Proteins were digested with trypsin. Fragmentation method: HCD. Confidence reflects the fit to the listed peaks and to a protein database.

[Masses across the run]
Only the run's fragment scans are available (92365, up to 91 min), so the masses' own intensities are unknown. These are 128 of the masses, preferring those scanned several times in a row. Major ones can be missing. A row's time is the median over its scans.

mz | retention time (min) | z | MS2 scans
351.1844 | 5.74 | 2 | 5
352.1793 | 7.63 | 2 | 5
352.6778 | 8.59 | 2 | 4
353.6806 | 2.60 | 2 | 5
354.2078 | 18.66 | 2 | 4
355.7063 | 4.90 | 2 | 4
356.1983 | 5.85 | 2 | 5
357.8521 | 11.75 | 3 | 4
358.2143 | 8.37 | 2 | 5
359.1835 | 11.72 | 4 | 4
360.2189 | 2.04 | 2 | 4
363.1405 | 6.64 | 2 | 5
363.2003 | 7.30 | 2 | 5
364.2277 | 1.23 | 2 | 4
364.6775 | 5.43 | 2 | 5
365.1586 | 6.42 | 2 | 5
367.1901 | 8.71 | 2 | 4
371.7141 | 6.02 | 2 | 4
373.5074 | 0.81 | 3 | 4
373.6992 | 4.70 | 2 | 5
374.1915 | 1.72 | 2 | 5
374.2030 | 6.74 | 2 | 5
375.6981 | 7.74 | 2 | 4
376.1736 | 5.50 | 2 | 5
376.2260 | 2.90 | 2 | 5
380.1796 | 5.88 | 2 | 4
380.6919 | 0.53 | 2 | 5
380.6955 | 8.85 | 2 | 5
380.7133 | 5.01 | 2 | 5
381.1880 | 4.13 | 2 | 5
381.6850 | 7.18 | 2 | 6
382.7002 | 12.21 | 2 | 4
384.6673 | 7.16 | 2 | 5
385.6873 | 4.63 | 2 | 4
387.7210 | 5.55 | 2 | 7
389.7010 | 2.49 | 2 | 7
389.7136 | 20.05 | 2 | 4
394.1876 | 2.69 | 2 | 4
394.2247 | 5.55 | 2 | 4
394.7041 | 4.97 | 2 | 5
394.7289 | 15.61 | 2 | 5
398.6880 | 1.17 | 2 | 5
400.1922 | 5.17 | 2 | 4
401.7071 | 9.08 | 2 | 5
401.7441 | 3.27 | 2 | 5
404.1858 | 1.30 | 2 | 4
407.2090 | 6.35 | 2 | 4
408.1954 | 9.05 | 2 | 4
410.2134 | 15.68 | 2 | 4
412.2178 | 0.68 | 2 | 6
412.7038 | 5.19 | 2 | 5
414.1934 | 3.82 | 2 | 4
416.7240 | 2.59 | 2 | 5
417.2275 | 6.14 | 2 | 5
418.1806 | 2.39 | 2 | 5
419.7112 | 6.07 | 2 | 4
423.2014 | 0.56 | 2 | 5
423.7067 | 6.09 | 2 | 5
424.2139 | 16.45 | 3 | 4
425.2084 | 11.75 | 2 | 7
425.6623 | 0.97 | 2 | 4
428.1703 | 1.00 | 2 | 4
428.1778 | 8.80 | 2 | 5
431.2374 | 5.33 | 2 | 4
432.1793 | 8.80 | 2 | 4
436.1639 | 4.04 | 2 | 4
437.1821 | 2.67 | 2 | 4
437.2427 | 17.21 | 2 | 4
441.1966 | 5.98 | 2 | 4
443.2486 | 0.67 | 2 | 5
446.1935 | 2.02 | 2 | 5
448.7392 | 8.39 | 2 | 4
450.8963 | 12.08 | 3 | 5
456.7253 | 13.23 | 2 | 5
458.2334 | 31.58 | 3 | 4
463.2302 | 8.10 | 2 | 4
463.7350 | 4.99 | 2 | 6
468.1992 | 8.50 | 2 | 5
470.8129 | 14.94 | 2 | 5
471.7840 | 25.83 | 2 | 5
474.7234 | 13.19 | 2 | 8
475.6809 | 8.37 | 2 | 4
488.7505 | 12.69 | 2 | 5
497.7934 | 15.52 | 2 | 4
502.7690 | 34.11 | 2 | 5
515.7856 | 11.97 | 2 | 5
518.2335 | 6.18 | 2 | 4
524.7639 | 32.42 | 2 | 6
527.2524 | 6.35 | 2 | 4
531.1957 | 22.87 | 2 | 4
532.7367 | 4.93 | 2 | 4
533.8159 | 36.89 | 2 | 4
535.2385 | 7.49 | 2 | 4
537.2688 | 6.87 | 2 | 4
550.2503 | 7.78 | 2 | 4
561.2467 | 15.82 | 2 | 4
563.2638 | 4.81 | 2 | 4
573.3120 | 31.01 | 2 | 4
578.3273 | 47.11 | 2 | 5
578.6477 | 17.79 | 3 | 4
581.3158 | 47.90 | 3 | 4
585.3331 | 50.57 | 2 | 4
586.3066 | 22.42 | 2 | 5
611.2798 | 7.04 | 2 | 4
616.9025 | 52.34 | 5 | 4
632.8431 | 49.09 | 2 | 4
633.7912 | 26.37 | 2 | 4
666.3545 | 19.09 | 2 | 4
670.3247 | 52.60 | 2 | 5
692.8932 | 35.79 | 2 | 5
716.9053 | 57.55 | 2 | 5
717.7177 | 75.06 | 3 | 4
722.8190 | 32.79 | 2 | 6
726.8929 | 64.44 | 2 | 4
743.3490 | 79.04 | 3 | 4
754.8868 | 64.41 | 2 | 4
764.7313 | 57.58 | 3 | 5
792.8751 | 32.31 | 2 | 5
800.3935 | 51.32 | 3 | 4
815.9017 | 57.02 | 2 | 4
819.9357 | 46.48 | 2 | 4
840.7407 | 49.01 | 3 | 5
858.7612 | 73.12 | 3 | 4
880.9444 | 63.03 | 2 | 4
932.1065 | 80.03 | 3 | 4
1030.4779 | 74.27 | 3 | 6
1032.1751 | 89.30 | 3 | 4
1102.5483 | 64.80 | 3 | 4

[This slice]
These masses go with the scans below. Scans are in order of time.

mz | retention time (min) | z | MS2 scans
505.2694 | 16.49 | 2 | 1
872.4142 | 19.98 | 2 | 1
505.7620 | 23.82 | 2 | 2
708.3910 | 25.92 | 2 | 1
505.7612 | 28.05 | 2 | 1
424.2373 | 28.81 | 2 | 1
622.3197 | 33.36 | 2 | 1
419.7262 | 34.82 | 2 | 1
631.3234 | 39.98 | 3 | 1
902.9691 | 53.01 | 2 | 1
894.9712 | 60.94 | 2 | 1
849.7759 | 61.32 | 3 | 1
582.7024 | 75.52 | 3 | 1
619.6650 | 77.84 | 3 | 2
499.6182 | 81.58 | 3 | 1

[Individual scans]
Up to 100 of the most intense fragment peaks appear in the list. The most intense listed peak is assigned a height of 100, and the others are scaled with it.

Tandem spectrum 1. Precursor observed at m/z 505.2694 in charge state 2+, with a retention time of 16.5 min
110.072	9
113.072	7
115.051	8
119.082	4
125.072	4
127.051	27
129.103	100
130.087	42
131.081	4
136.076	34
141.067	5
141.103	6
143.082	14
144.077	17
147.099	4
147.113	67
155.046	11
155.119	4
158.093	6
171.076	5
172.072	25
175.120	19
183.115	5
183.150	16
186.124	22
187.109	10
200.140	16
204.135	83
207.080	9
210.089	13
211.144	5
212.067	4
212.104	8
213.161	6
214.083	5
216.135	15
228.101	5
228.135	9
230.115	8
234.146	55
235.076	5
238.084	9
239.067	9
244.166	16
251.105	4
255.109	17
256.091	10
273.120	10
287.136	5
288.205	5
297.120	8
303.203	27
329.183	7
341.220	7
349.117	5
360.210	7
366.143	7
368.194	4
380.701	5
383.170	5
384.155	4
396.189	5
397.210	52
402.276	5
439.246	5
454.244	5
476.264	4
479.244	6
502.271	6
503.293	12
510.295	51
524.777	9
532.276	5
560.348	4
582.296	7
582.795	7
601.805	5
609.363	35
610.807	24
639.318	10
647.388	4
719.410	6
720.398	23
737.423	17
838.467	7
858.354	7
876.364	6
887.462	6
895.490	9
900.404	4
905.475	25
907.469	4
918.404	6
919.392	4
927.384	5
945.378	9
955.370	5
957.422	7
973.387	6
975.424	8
Identified fragments:
y1: 147.113
y2: 234.146
y3: 397.210
y4: 510.295
y5: 609.363
y6: 737.423
y7: 838.467
y8: 895.490
b2: 172.072
b3: 273.120
y1-H2O: 129.103
y1-NH3: 130.087
y2-H2O: 216.135
y6-H2O: 719.410
y6-NH3: 720.398
y6-H2O^2: 360.210
y8-H2O^2: 439.246
b2-NH3: 155.046
b3-H2O: 255.109
b3-NH3: 256.091
b4-H2O: 383.170
b4-NH3: 384.155
a2: 144.077
internal-GTQ: 287.136
internal-TQV: 329.183
internal-QVL: 341.220
immonium Y: 136.076
Peptide matches:
1. NGTQVLYSK (99%)

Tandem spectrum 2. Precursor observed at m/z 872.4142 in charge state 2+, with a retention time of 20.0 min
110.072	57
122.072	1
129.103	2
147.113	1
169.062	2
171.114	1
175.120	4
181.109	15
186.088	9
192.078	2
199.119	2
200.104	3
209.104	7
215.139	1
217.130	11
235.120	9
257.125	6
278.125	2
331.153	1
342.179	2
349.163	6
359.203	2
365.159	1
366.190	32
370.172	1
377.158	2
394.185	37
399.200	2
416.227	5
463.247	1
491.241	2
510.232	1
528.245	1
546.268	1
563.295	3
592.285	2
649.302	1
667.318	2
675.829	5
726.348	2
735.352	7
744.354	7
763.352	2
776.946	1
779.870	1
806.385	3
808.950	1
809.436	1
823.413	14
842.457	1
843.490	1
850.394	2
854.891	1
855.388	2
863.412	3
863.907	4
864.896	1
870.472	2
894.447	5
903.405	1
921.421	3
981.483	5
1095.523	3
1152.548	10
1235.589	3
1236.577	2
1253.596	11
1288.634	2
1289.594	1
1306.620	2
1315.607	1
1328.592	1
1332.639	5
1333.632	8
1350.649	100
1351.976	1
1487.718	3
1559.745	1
Identified fragments:
y1: 175.120
y3: 359.203
y4: 416.227
y5: 563.295
y7: 823.413
y8: 894.447
y9: 981.483
y10: 1095.523
y11: 1152.548
y12: 1253.596
y13: 1350.649
y13^2: 675.829
y14: 1487.718
y14^2: 744.354
y15^2: 779.870
b2: 186.088
b3: 257.125
b4: 394.185
b5: 491.241
b6: 592.285
b7: 649.302
b8: 763.352
b10: 921.421
y3-NH3: 342.179
y4-NH3: 399.200
y5-NH3: 546.268
y7-NH3: 806.385
y12-H2O: 1235.589
y12-NH3: 1236.577
y13-H2O: 1332.639
y13-NH3: 1333.632
y13-NH3^2: 667.318
y14-H2O^2: 735.352
b2-NH3: 169.062
b4-NH3: 377.158
b10-H2O: 903.405
a4: 366.190
p-H2O^2: 863.412
p-NH3^2: 863.907
internal-AH-CO: 181.109
internal-QA: 200.104
internal-AH: 209.104
internal-HP: 235.120
internal-PTGN: 370.172
internal-PTGNSA: 528.245
immonium H: 110.072
Peptide matches:
1. GQAHPTGNSAPYFGPSR (99%)

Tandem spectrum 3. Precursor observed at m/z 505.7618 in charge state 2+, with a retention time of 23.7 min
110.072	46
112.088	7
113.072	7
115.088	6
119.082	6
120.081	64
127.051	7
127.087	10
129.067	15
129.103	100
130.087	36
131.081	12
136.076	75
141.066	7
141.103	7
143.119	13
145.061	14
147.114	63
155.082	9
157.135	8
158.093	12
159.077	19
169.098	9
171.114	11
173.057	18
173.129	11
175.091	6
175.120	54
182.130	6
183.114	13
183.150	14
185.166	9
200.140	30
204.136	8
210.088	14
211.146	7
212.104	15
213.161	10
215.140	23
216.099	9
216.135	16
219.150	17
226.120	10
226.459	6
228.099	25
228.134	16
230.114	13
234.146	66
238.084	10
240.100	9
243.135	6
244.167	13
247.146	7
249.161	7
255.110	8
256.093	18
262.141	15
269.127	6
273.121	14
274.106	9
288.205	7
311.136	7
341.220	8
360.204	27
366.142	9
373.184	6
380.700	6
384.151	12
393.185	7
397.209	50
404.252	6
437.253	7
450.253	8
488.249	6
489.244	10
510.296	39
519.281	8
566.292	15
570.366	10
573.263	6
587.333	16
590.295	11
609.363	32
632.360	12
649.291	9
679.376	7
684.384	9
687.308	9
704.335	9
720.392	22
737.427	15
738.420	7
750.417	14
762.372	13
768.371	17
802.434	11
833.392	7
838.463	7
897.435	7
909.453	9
Compared with scan 1, the neutral mass is about 0.98 Da heavier. The peaks in common include scan 1's y1, y2, y3, y4, y5, y6 and y7. Shifted by that mass: scan 1's b2 to 173.057, b3 to 274.106.
Identified fragments:
y1: 147.114
y2: 234.146
y3: 397.209
y4: 510.296
y5: 609.363
y6: 737.427
y7: 838.463
b2: 173.057
b3: 274.106
y1-H2O: 129.103
y1-NH3: 130.087
y2-H2O: 216.135
y6-NH3: 720.392
y6-H2O^2: 360.204
b3-H2O: 256.093
b4-H2O: 384.151
a2: 145.061
internal-QVL: 341.220
immonium Y: 136.076
Peptide matches:
1. N(+0.98)GTQVLYSK (99%)

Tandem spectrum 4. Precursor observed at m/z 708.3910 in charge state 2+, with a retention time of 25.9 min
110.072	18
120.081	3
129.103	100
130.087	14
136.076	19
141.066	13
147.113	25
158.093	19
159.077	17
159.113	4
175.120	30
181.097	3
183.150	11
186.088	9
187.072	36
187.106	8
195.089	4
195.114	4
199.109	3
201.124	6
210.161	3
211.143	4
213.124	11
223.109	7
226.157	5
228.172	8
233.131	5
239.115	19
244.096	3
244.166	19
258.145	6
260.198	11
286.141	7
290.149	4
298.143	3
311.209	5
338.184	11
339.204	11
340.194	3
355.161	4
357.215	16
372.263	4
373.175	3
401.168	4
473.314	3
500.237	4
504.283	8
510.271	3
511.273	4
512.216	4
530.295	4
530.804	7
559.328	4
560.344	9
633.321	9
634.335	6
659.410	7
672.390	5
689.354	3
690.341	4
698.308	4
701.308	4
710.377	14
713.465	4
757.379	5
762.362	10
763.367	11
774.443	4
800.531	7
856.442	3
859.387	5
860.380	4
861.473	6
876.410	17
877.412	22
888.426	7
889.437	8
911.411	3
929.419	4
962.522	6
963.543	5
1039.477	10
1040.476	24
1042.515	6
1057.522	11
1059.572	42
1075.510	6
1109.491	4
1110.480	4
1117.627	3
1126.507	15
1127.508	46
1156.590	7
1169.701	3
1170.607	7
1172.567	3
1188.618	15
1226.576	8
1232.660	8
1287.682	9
Identified fragments:
y1: 147.113
y2: 260.198
y4: 473.314
y5: 560.344
y6: 659.410
y7: 774.443
y8: 861.473
y9: 962.522
y10: 1059.572
y10^2: 530.295
y11: 1188.618
y12: 1287.682
b2: 228.172
b3: 357.215
b7: 757.379
b8: 856.442
b10: 1057.522
b11: 1156.590
y1-H2O: 129.103
y1-NH3: 130.087
y11-H2O: 1170.607
b2-H2O: 210.161
b2-NH3: 211.143
b3-H2O: 339.204
internal-PTS: 286.141
internal-PTSD: 401.168
internal-PTSDV: 500.237
Peptide matches:
1. KVEPTSDVSNVLK (99%)

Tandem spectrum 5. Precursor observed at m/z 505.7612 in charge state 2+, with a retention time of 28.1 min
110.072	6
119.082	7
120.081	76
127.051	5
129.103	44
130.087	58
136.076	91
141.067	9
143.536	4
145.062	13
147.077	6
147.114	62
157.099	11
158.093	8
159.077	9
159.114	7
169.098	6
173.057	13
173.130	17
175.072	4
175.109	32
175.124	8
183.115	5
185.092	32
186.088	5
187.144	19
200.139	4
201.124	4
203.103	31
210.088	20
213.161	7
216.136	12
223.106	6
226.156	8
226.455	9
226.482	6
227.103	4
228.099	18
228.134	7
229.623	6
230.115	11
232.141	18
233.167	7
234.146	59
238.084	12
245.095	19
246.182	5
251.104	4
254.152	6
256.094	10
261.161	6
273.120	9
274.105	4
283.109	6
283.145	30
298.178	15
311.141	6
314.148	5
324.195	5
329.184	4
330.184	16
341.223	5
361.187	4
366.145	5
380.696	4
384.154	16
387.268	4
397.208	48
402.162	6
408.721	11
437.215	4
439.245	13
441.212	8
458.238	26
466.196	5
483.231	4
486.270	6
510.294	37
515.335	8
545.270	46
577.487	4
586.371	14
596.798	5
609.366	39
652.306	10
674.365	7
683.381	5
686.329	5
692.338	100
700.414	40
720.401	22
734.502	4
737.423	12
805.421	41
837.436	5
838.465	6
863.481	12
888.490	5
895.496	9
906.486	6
Same precursor as scan 3, but 4 min later. Shared peaks include that scan's b3, y1, y2, y3, y4, y5, y6 and y7.
Identified fragments:
y1: 147.114
y2: 234.146
y3: 397.208
y4: 510.294
y5: 609.366
y6: 737.423
y7: 838.465
y8: 895.496
b2: 173.057
b3: 274.105
b4: 402.162
y1-H2O: 129.103
y1-NH3: 130.087
y2-H2O: 216.136
y6-NH3: 720.401
y8-H2O^2: 439.245
b3-H2O: 256.094
b4-H2O: 384.154
a2: 145.062
internal-TQV: 329.184
internal-QVL: 341.223
immonium Y: 136.076
Peptide matches:
1. N(+0.98)GTQVLYSK (99%)

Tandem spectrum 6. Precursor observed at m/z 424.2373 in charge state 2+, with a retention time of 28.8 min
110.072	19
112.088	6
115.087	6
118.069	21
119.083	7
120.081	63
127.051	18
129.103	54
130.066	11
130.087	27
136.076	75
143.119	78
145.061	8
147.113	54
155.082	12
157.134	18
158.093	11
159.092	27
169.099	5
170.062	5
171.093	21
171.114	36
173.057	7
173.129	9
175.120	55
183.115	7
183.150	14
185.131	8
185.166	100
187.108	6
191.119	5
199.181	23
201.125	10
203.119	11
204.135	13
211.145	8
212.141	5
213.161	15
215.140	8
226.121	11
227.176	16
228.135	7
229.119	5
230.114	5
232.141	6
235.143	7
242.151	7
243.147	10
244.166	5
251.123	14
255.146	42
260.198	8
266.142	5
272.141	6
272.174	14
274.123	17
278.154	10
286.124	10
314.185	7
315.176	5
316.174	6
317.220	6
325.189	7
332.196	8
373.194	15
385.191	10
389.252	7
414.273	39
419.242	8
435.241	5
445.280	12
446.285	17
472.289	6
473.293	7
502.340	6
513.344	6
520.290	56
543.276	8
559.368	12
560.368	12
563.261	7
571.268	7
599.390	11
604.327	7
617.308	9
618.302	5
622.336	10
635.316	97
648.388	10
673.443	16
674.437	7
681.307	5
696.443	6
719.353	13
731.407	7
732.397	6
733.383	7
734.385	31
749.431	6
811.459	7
Identified fragments:
y1: 175.120
y2: 272.174
y3: 419.242
y4: 520.290
y5: 635.316
y6: 734.385
b2: 213.161
y1-NH3: 158.093
y2-NH3: 255.146
y5-H2O: 617.308
a2: 185.166
immonium R-NH3: 112.088
immonium F: 120.081
Peptide matches:
1. LVDTFPR (99%)

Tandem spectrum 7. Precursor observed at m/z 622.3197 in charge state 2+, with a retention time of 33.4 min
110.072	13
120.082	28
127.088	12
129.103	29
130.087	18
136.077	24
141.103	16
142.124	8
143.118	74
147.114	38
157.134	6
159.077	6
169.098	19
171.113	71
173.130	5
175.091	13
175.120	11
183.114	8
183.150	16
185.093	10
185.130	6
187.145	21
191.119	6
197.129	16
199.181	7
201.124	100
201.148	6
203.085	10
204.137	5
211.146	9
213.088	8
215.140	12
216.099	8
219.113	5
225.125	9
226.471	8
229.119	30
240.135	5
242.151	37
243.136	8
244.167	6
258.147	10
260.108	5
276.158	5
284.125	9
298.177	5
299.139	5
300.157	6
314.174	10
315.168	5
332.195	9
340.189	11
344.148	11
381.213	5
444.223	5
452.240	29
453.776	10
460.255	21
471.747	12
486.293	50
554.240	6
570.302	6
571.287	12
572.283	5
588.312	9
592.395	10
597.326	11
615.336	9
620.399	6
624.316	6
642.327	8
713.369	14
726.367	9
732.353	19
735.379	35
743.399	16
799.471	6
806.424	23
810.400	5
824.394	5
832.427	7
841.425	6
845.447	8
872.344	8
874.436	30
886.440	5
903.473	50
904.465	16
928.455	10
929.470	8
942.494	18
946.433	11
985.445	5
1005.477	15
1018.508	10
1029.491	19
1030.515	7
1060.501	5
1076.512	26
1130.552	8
Identified fragments:
y1: 147.114
y3: 381.213
y5: 642.327
y6: 713.369
y7: 841.425
y8: 928.455
y10: 1130.552
b2: 215.140
y1-H2O: 129.103
y1-NH3: 130.087
y5-H2O: 624.316
y7-NH3: 824.394
b2-H2O: 197.129
b3-H2O: 298.177
b7-NH3: 732.353
a2: 187.145
immonium F: 120.082
Peptide matches:
1. ITTSQAFNSFK (99%)

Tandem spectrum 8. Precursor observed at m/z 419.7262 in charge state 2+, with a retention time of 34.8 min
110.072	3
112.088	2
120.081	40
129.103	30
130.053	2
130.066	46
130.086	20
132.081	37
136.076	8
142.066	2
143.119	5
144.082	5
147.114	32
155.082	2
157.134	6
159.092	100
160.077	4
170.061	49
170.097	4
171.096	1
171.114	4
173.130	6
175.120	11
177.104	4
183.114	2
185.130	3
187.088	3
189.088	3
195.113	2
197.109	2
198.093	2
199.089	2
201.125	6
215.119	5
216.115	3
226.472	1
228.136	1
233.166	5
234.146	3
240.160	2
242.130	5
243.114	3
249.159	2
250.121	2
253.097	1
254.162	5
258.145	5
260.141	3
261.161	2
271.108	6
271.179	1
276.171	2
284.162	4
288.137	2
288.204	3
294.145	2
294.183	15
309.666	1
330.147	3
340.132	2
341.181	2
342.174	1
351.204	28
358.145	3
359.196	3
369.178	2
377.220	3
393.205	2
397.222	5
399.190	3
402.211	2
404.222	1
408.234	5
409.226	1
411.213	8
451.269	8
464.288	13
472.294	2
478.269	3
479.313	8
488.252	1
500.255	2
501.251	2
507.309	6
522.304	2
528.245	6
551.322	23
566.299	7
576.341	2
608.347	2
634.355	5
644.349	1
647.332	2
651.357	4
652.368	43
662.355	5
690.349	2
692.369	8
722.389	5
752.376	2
Identified fragments:
y1: 147.114
y2: 294.183
y3: 351.204
y4: 464.288
y5: 551.322
y6: 652.368
b2: 288.137
b4: 488.252
y1-H2O: 129.103
y1-NH3: 130.086
y2-H2O: 276.171
y6-H2O: 634.355
a2: 260.141
p-NH3^2: 411.213
internal-LG-CO: 143.119
internal-LG: 171.114
internal-SL-CO: 173.130
internal-SL-H2O: 183.114
internal-TS: 189.088
internal-SL: 201.125
internal-SLG: 258.145
internal-TSLG: 359.196
immonium F: 120.081
immonium W: 159.092
Peptide matches:
1. WTSLGFK (99%)

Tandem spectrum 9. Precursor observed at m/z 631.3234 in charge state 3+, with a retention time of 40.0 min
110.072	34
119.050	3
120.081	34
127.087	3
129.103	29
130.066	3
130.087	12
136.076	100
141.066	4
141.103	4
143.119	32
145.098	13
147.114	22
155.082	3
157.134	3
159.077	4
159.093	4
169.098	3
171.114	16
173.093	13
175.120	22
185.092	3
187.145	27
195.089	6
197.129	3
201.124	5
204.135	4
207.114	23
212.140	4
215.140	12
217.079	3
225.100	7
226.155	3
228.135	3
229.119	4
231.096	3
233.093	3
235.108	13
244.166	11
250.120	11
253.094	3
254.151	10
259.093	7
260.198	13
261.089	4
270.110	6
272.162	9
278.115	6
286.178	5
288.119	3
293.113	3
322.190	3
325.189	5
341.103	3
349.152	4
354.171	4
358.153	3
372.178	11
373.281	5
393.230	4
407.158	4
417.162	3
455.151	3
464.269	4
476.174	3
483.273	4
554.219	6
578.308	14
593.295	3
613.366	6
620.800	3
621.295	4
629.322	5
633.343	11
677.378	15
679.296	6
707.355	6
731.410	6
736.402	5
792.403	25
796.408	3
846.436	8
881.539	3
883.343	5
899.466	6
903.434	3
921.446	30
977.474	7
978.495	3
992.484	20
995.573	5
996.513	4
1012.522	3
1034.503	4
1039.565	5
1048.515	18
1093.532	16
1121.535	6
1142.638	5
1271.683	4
Identified fragments:
y1: 147.114
y2: 260.198
y3: 373.281
y3^2: 187.145
y9: 995.573
y10: 1142.638
y11: 1271.683
b2: 235.108
b6: 621.295
y1-H2O: 129.103
y1-NH3: 130.087
y14-NH3^2: 792.403
a2: 207.114
a6: 593.295
internal-GTE-H2O: 270.110
internal-GTE: 288.119
immonium H: 110.072
immonium F: 120.081
immonium Y: 136.076
Peptide matches:
1. YAGTEVEFNGSNHLILK (85%)
Looks chimeric with: GITAEDVNAAFR, charge 2, m/z 632.32; its peaks: b2 171.114, y1 175.120, b3 272.162, y2 322.190, y3 393.230, y5 578.308, y6 677.378, y8 921.446, y9 992.484, y10 1093.532

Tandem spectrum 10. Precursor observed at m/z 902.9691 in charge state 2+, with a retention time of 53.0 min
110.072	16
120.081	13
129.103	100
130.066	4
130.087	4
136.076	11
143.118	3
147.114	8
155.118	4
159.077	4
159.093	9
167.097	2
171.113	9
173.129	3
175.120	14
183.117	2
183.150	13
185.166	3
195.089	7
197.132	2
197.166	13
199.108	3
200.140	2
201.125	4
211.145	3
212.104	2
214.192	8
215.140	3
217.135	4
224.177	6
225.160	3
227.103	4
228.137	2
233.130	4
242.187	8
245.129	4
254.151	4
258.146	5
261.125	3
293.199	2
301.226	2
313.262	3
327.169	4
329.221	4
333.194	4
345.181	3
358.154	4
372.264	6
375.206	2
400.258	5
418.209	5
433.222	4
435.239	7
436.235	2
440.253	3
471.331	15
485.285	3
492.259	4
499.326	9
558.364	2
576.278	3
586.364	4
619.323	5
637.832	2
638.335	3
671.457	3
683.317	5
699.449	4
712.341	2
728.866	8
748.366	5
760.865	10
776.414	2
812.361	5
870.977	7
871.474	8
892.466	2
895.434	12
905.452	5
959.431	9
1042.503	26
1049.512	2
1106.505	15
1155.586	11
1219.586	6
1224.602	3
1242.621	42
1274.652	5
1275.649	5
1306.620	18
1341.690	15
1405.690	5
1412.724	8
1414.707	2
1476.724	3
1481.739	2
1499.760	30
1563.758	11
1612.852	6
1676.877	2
Identified fragments:
y1: 175.120
y3: 435.239
y5: 683.317
y6: 812.361
y7: 959.431
y8: 1106.505
y9: 1219.586
y10: 1306.620
y11: 1405.690
y12: 1476.724
y13: 1563.758
b2: 242.187
b3: 329.221
b4: 400.258
b5: 499.326
b6: 586.364
b7: 699.449
y3-NH3: 418.209
y5-CH4SO: 619.323
y6-CH4SO: 748.366
y7-CH4SO: 895.434
y8-CH4SO: 1042.503
y9-CH4SO: 1155.586
y10-CH4SO: 1242.621
y11-CH4SO: 1341.690
y12-CH4SO: 1412.724
y13-CH4SO: 1499.760
y14-CH4SO: 1612.852
b2-H2O: 224.177
b2-NH3: 225.160
a2: 214.192
a3: 301.226
a4: 372.264
a5: 471.331
a6: 558.364
p-CH4SO^2: 870.977
internal-SAV: 258.146
internal-SAVS: 345.181
immonium F: 120.081
immonium Y: 136.076
p-CH4SO^2+i: 871.474
Peptide matches:
1. KISAVSIFFETM(+15.99)PYR (99%)

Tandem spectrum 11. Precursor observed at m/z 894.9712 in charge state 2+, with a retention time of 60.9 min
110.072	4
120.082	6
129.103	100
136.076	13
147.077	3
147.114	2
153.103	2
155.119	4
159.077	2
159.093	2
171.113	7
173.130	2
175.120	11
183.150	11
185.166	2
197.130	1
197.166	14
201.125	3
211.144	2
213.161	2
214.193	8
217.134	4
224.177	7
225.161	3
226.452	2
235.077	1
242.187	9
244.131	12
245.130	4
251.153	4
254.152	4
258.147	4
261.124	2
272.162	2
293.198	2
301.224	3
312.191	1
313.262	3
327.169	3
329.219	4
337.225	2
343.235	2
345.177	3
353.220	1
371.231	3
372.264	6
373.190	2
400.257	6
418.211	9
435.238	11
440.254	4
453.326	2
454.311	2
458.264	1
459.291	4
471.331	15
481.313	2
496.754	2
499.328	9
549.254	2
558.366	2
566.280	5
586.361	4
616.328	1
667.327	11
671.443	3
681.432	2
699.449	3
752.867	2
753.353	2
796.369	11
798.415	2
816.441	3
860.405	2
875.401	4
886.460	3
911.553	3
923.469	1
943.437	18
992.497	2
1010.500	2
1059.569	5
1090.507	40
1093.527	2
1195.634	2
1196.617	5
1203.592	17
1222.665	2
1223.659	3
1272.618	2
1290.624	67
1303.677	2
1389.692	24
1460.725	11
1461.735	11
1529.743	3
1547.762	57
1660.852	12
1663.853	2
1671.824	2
Relative to scan 10, this peptide measures about 16.00 Da lighter. Recurring here: scan 10's b2, b3, b4, b5, b6, b7, y1 and y3. Shifted by that mass: that scan's y5 to 667.327, y6 to 796.369, y7 to 943.437, y8 to 1090.507, y9 to 1203.592.
Identified fragments:
y1: 175.120
y3: 435.238
y4: 566.280
y5: 667.327
y6: 796.369
y7: 943.437
y8: 1090.507
y9: 1203.592
y10: 1290.624
y11: 1389.692
y12: 1460.725
y13: 1547.762
y14: 1660.852
b2: 242.187
b3: 329.219
b4: 400.257
b5: 499.328
b6: 586.361
b7: 699.449
y3-NH3: 418.211
y4-NH3: 549.254
y10-H2O: 1272.618
y13-H2O: 1529.743
b2-H2O: 224.177
b2-NH3: 225.161
b3-NH3: 312.191
b5-H2O: 481.313
b7-H2O: 681.432
a2: 214.193
a3: 301.224
a4: 372.264
a5: 471.331
a6: 558.366
p-NH3^2: 886.460
internal-SA: 159.077
internal-AV: 171.113
internal-IS-CO: 173.130
internal-IS: 201.125
internal-ISA-H2O: 254.152
internal-SAV: 258.147
internal-PY: 261.124
internal-ISA: 272.162
internal-SAVS: 345.177
internal-ISAV: 371.231
immonium F: 120.082
immonium Y: 136.076
y12+i: 1461.735
Peptide matches:
1. KISAVSIFFETMPYR (99%)

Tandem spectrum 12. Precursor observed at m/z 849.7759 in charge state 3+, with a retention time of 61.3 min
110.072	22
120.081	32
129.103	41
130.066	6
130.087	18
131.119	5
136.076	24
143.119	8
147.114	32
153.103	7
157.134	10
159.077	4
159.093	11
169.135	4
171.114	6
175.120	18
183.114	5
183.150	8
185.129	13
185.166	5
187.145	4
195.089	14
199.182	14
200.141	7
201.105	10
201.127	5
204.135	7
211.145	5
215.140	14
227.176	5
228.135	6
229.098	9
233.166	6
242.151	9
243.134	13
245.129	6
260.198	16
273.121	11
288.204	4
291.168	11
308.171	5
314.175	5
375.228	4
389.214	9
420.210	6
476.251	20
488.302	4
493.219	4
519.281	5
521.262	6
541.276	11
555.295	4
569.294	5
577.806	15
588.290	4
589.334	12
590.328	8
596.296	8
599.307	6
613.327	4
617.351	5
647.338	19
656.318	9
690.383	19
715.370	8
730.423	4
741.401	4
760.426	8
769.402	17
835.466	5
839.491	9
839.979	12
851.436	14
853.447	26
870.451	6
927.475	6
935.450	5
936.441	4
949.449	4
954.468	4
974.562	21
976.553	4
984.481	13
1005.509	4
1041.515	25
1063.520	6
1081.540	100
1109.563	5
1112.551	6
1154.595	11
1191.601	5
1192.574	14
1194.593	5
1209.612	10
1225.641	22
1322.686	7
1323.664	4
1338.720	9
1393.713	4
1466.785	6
Identified fragments:
y1: 147.114
y4: 389.214
y5: 476.251
y6: 589.334
y7: 690.383
y8: 853.447
y9: 984.481
y10: 1081.540
y10^2: 541.276
y11: 1209.612
y12: 1322.686
y13: 1393.713
b2: 195.089
b3: 308.171
b7: 656.318
b8: 769.402
b9: 870.451
b10: 927.475
b11: 1041.515
b11^2: 521.262
b12: 1154.595
b12^2: 577.806
b13: 1225.641
b13^2: 613.327
b14: 1338.720
b15: 1466.785
y1-H2O: 129.103
y1-NH3: 130.087
y10-H2O: 1063.520
y11-H2O: 1191.601
y11-NH3: 1192.574
y11-H2O^2: 596.296
b12-NH3^2: 569.294
internal-LG-CO: 143.119
internal-LA-CO: 157.134
internal-TG: 159.077
internal-LG: 171.114
internal-LS-H2O: 183.114
internal-LA: 185.129
internal-IT-CO: 187.145
internal-NL-CO: 200.141
internal-LS: 201.127
internal-IT: 215.140
internal-NL: 228.135
internal-LQ: 242.151
internal-TGN: 273.121
immonium H: 110.072
immonium F: 120.081
immonium Y: 136.076
Peptide matches:
1. GHLGSFGITGNLALQPMYTLSGGQK (99%)

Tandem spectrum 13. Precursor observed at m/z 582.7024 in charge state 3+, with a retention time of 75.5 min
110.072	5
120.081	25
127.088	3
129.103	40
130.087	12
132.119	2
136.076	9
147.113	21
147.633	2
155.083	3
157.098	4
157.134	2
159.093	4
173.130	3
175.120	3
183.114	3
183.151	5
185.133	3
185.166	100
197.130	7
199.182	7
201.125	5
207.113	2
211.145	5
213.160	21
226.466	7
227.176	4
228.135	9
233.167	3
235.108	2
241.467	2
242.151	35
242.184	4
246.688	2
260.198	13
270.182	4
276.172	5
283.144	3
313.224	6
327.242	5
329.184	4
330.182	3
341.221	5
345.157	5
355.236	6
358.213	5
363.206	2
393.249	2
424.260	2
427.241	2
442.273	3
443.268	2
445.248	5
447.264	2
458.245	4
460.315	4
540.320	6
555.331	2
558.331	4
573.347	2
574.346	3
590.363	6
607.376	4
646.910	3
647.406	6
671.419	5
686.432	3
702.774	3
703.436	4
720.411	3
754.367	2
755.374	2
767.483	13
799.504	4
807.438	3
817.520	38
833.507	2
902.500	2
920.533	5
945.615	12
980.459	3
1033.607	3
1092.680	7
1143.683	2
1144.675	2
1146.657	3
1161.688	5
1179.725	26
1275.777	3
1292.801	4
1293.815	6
Identified fragments:
y1: 147.113
y2: 260.198
y4: 460.315
y5: 607.376
y7: 817.520
y8: 945.615
y9: 1092.680
y10: 1179.725
y10^2: 590.363
y11: 1292.801
y11^2: 646.910
y14^2: 767.483
b2: 213.160
b3: 270.182
b4: 341.221
y1-H2O: 129.103
y1-NH3: 130.087
y7-H2O: 799.504
y11-NH3: 1275.777
a2: 185.166
a3: 242.184
a4: 313.224
internal-VG: 157.098
internal-IS-CO: 173.130
internal-IS-H2O: 183.114
internal-PL-CO: 183.151
internal-LI-CO: 199.182
internal-IS: 201.125
internal-SF-CO: 207.113
internal-PL: 211.145
internal-LI: 227.176
internal-VGA: 228.135
internal-SF: 235.108
internal-GAL: 242.151
internal-FK: 276.172
internal-GALI: 355.236
internal-PLF: 358.213
internal-SFK: 363.206
internal-PLFS: 445.248
internal-PLFSI: 558.331
internal-PLFSIL: 671.419
immonium F: 120.081
y11+i: 1293.815
Peptide matches:
1. LVGALISFKPLFSILK (99%)

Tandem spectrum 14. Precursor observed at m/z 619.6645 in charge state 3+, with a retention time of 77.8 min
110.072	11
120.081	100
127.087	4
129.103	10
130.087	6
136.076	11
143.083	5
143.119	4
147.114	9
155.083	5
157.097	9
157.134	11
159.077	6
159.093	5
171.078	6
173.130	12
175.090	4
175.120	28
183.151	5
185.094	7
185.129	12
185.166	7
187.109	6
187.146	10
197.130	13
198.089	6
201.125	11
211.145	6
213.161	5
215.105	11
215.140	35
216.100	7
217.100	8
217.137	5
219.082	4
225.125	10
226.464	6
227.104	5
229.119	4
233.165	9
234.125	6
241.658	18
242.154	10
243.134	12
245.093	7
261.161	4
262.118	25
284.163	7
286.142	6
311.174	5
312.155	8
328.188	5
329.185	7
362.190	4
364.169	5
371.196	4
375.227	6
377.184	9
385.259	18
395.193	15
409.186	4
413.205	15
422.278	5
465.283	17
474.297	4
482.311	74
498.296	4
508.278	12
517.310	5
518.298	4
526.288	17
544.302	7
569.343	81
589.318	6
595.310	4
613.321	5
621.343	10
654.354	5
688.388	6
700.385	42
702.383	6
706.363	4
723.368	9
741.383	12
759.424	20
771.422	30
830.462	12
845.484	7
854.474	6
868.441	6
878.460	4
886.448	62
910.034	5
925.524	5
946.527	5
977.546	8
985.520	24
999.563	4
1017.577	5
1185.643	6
Identified fragments:
y1: 175.120
y3: 385.259
y4: 482.311
y4^2: 241.658
y5: 569.343
y6: 700.385
y7: 771.422
y8: 886.448
y9: 985.520
y11: 1185.643
b2: 243.134
b5: 544.302
y4-NH3: 465.283
y8-H2O: 868.441
b2-H2O: 225.125
b3-H2O: 312.155
b4-H2O: 413.205
b5-H2O: 526.288
b6-H2O: 654.354
b7-H2O: 741.383
b8-H2O: 854.474
a2: 215.140
internal-SP-CO: 157.097
internal-LS-CO: 173.130
internal-PI-CO: 183.151
internal-SP: 185.094
internal-LV-CO: 185.166
internal-VD-CO: 187.109
internal-QS-H2O: 198.089
internal-LS: 201.125
internal-PI: 211.145
internal-LV: 213.161
internal-VD: 215.105
internal-QS: 216.100
internal-MS: 219.082
internal-VDA: 286.142
internal-IQS-H2O: 311.174
internal-LVD: 328.188
internal-IQS: 329.185
Peptide matches:
1. ELSTIQSLVDAMSPPIR (99%)

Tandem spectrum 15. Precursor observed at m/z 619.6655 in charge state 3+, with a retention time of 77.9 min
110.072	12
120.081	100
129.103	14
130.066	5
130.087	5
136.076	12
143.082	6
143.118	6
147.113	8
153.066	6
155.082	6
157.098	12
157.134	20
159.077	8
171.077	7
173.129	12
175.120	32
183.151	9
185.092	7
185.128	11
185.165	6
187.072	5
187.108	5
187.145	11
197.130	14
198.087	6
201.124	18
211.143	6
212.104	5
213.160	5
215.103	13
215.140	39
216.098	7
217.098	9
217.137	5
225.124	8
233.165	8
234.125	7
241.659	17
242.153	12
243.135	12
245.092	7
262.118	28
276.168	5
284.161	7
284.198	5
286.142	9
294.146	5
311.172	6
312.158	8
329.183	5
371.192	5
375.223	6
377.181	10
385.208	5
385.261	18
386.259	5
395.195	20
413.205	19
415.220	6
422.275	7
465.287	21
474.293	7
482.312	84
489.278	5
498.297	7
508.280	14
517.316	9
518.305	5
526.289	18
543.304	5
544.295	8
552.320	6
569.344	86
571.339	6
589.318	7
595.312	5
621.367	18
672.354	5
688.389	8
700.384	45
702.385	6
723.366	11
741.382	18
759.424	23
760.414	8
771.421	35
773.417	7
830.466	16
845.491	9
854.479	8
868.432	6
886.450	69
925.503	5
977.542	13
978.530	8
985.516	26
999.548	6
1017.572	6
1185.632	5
Same precursor as scan 14 and at about the same time. Recurring here: scan 14's y4, y4^2, y5, y6, y7, y8, y9 and y11.
Identified fragments:
y1: 175.120
y3: 385.261
y4: 482.312
y4^2: 241.659
y5: 569.344
y6: 700.384
y7: 771.421
y8: 886.450
y9: 985.516
y11: 1185.632
b2: 243.135
b5: 544.295
b6: 672.354
y4-NH3: 465.287
y5-NH3: 552.320
y5-H2O^2: 276.168
y8-H2O: 868.432
b2-H2O: 225.124
b3-H2O: 312.158
b4-H2O: 413.205
b5-H2O: 526.289
b7-H2O: 741.382
a2: 215.140
internal-SP-CO: 157.098
internal-DA-CO: 159.077
internal-LS-CO: 173.129
internal-PI-CO: 183.151
internal-SP: 185.092
internal-LV-CO: 185.165
internal-DA: 187.072
internal-VD-CO: 187.108
internal-QS-H2O: 198.087
internal-LS: 201.124
internal-PI: 211.143
internal-LV: 213.160
internal-VD: 215.103
internal-QS: 216.098
internal-IQ: 242.153
internal-VDA: 286.142
internal-IQS-H2O: 311.172
internal-IQS: 329.183
internal-SLVD: 415.220
Peptide matches:
1. ELSTIQSLVDAMSPPIR (99%)

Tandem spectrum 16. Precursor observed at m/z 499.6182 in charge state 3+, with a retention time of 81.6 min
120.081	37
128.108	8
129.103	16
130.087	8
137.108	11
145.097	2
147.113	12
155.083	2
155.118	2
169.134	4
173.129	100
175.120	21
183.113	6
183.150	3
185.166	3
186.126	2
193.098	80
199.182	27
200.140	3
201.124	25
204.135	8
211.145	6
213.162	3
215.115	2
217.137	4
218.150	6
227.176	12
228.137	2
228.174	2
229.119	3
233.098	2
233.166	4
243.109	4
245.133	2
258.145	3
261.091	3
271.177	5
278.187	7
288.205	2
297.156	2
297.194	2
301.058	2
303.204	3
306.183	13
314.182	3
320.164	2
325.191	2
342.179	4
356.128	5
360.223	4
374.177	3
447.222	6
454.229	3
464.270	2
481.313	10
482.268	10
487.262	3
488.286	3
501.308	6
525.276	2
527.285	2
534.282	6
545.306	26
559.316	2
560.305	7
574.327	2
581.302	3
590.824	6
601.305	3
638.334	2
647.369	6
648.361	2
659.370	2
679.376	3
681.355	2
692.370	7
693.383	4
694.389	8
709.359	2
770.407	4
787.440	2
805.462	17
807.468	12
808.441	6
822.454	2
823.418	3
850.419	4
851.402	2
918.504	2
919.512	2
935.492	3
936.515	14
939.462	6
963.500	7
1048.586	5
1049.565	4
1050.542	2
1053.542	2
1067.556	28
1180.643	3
Identified fragments: no assignments
Peptide matches: not identified

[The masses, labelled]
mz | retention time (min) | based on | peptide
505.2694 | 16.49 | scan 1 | NGTQVLYSK
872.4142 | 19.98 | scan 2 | GQAHPTGNSAPYFGPSR
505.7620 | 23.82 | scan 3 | N(+0.98)GTQVLYSK
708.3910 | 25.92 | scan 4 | KVEPTSDVSNVLK
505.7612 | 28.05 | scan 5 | N(+0.98)GTQVLYSK
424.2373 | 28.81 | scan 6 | LVDTFPR
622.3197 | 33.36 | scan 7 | ITTSQAFNSFK
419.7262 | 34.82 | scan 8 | WTSLGFK
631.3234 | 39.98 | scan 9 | YAGTEVEFNGSNHLILK
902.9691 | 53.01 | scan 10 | KISAVSIFFETM(+15.99)PYR
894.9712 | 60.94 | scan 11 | KISAVSIFFETMPYR
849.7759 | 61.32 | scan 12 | GHLGSFGITGNLALQPMYTLSGGQK
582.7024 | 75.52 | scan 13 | LVGALISFKPLFSILK
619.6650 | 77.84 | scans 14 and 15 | ELSTIQSLVDAMSPPIR
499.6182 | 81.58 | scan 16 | unknown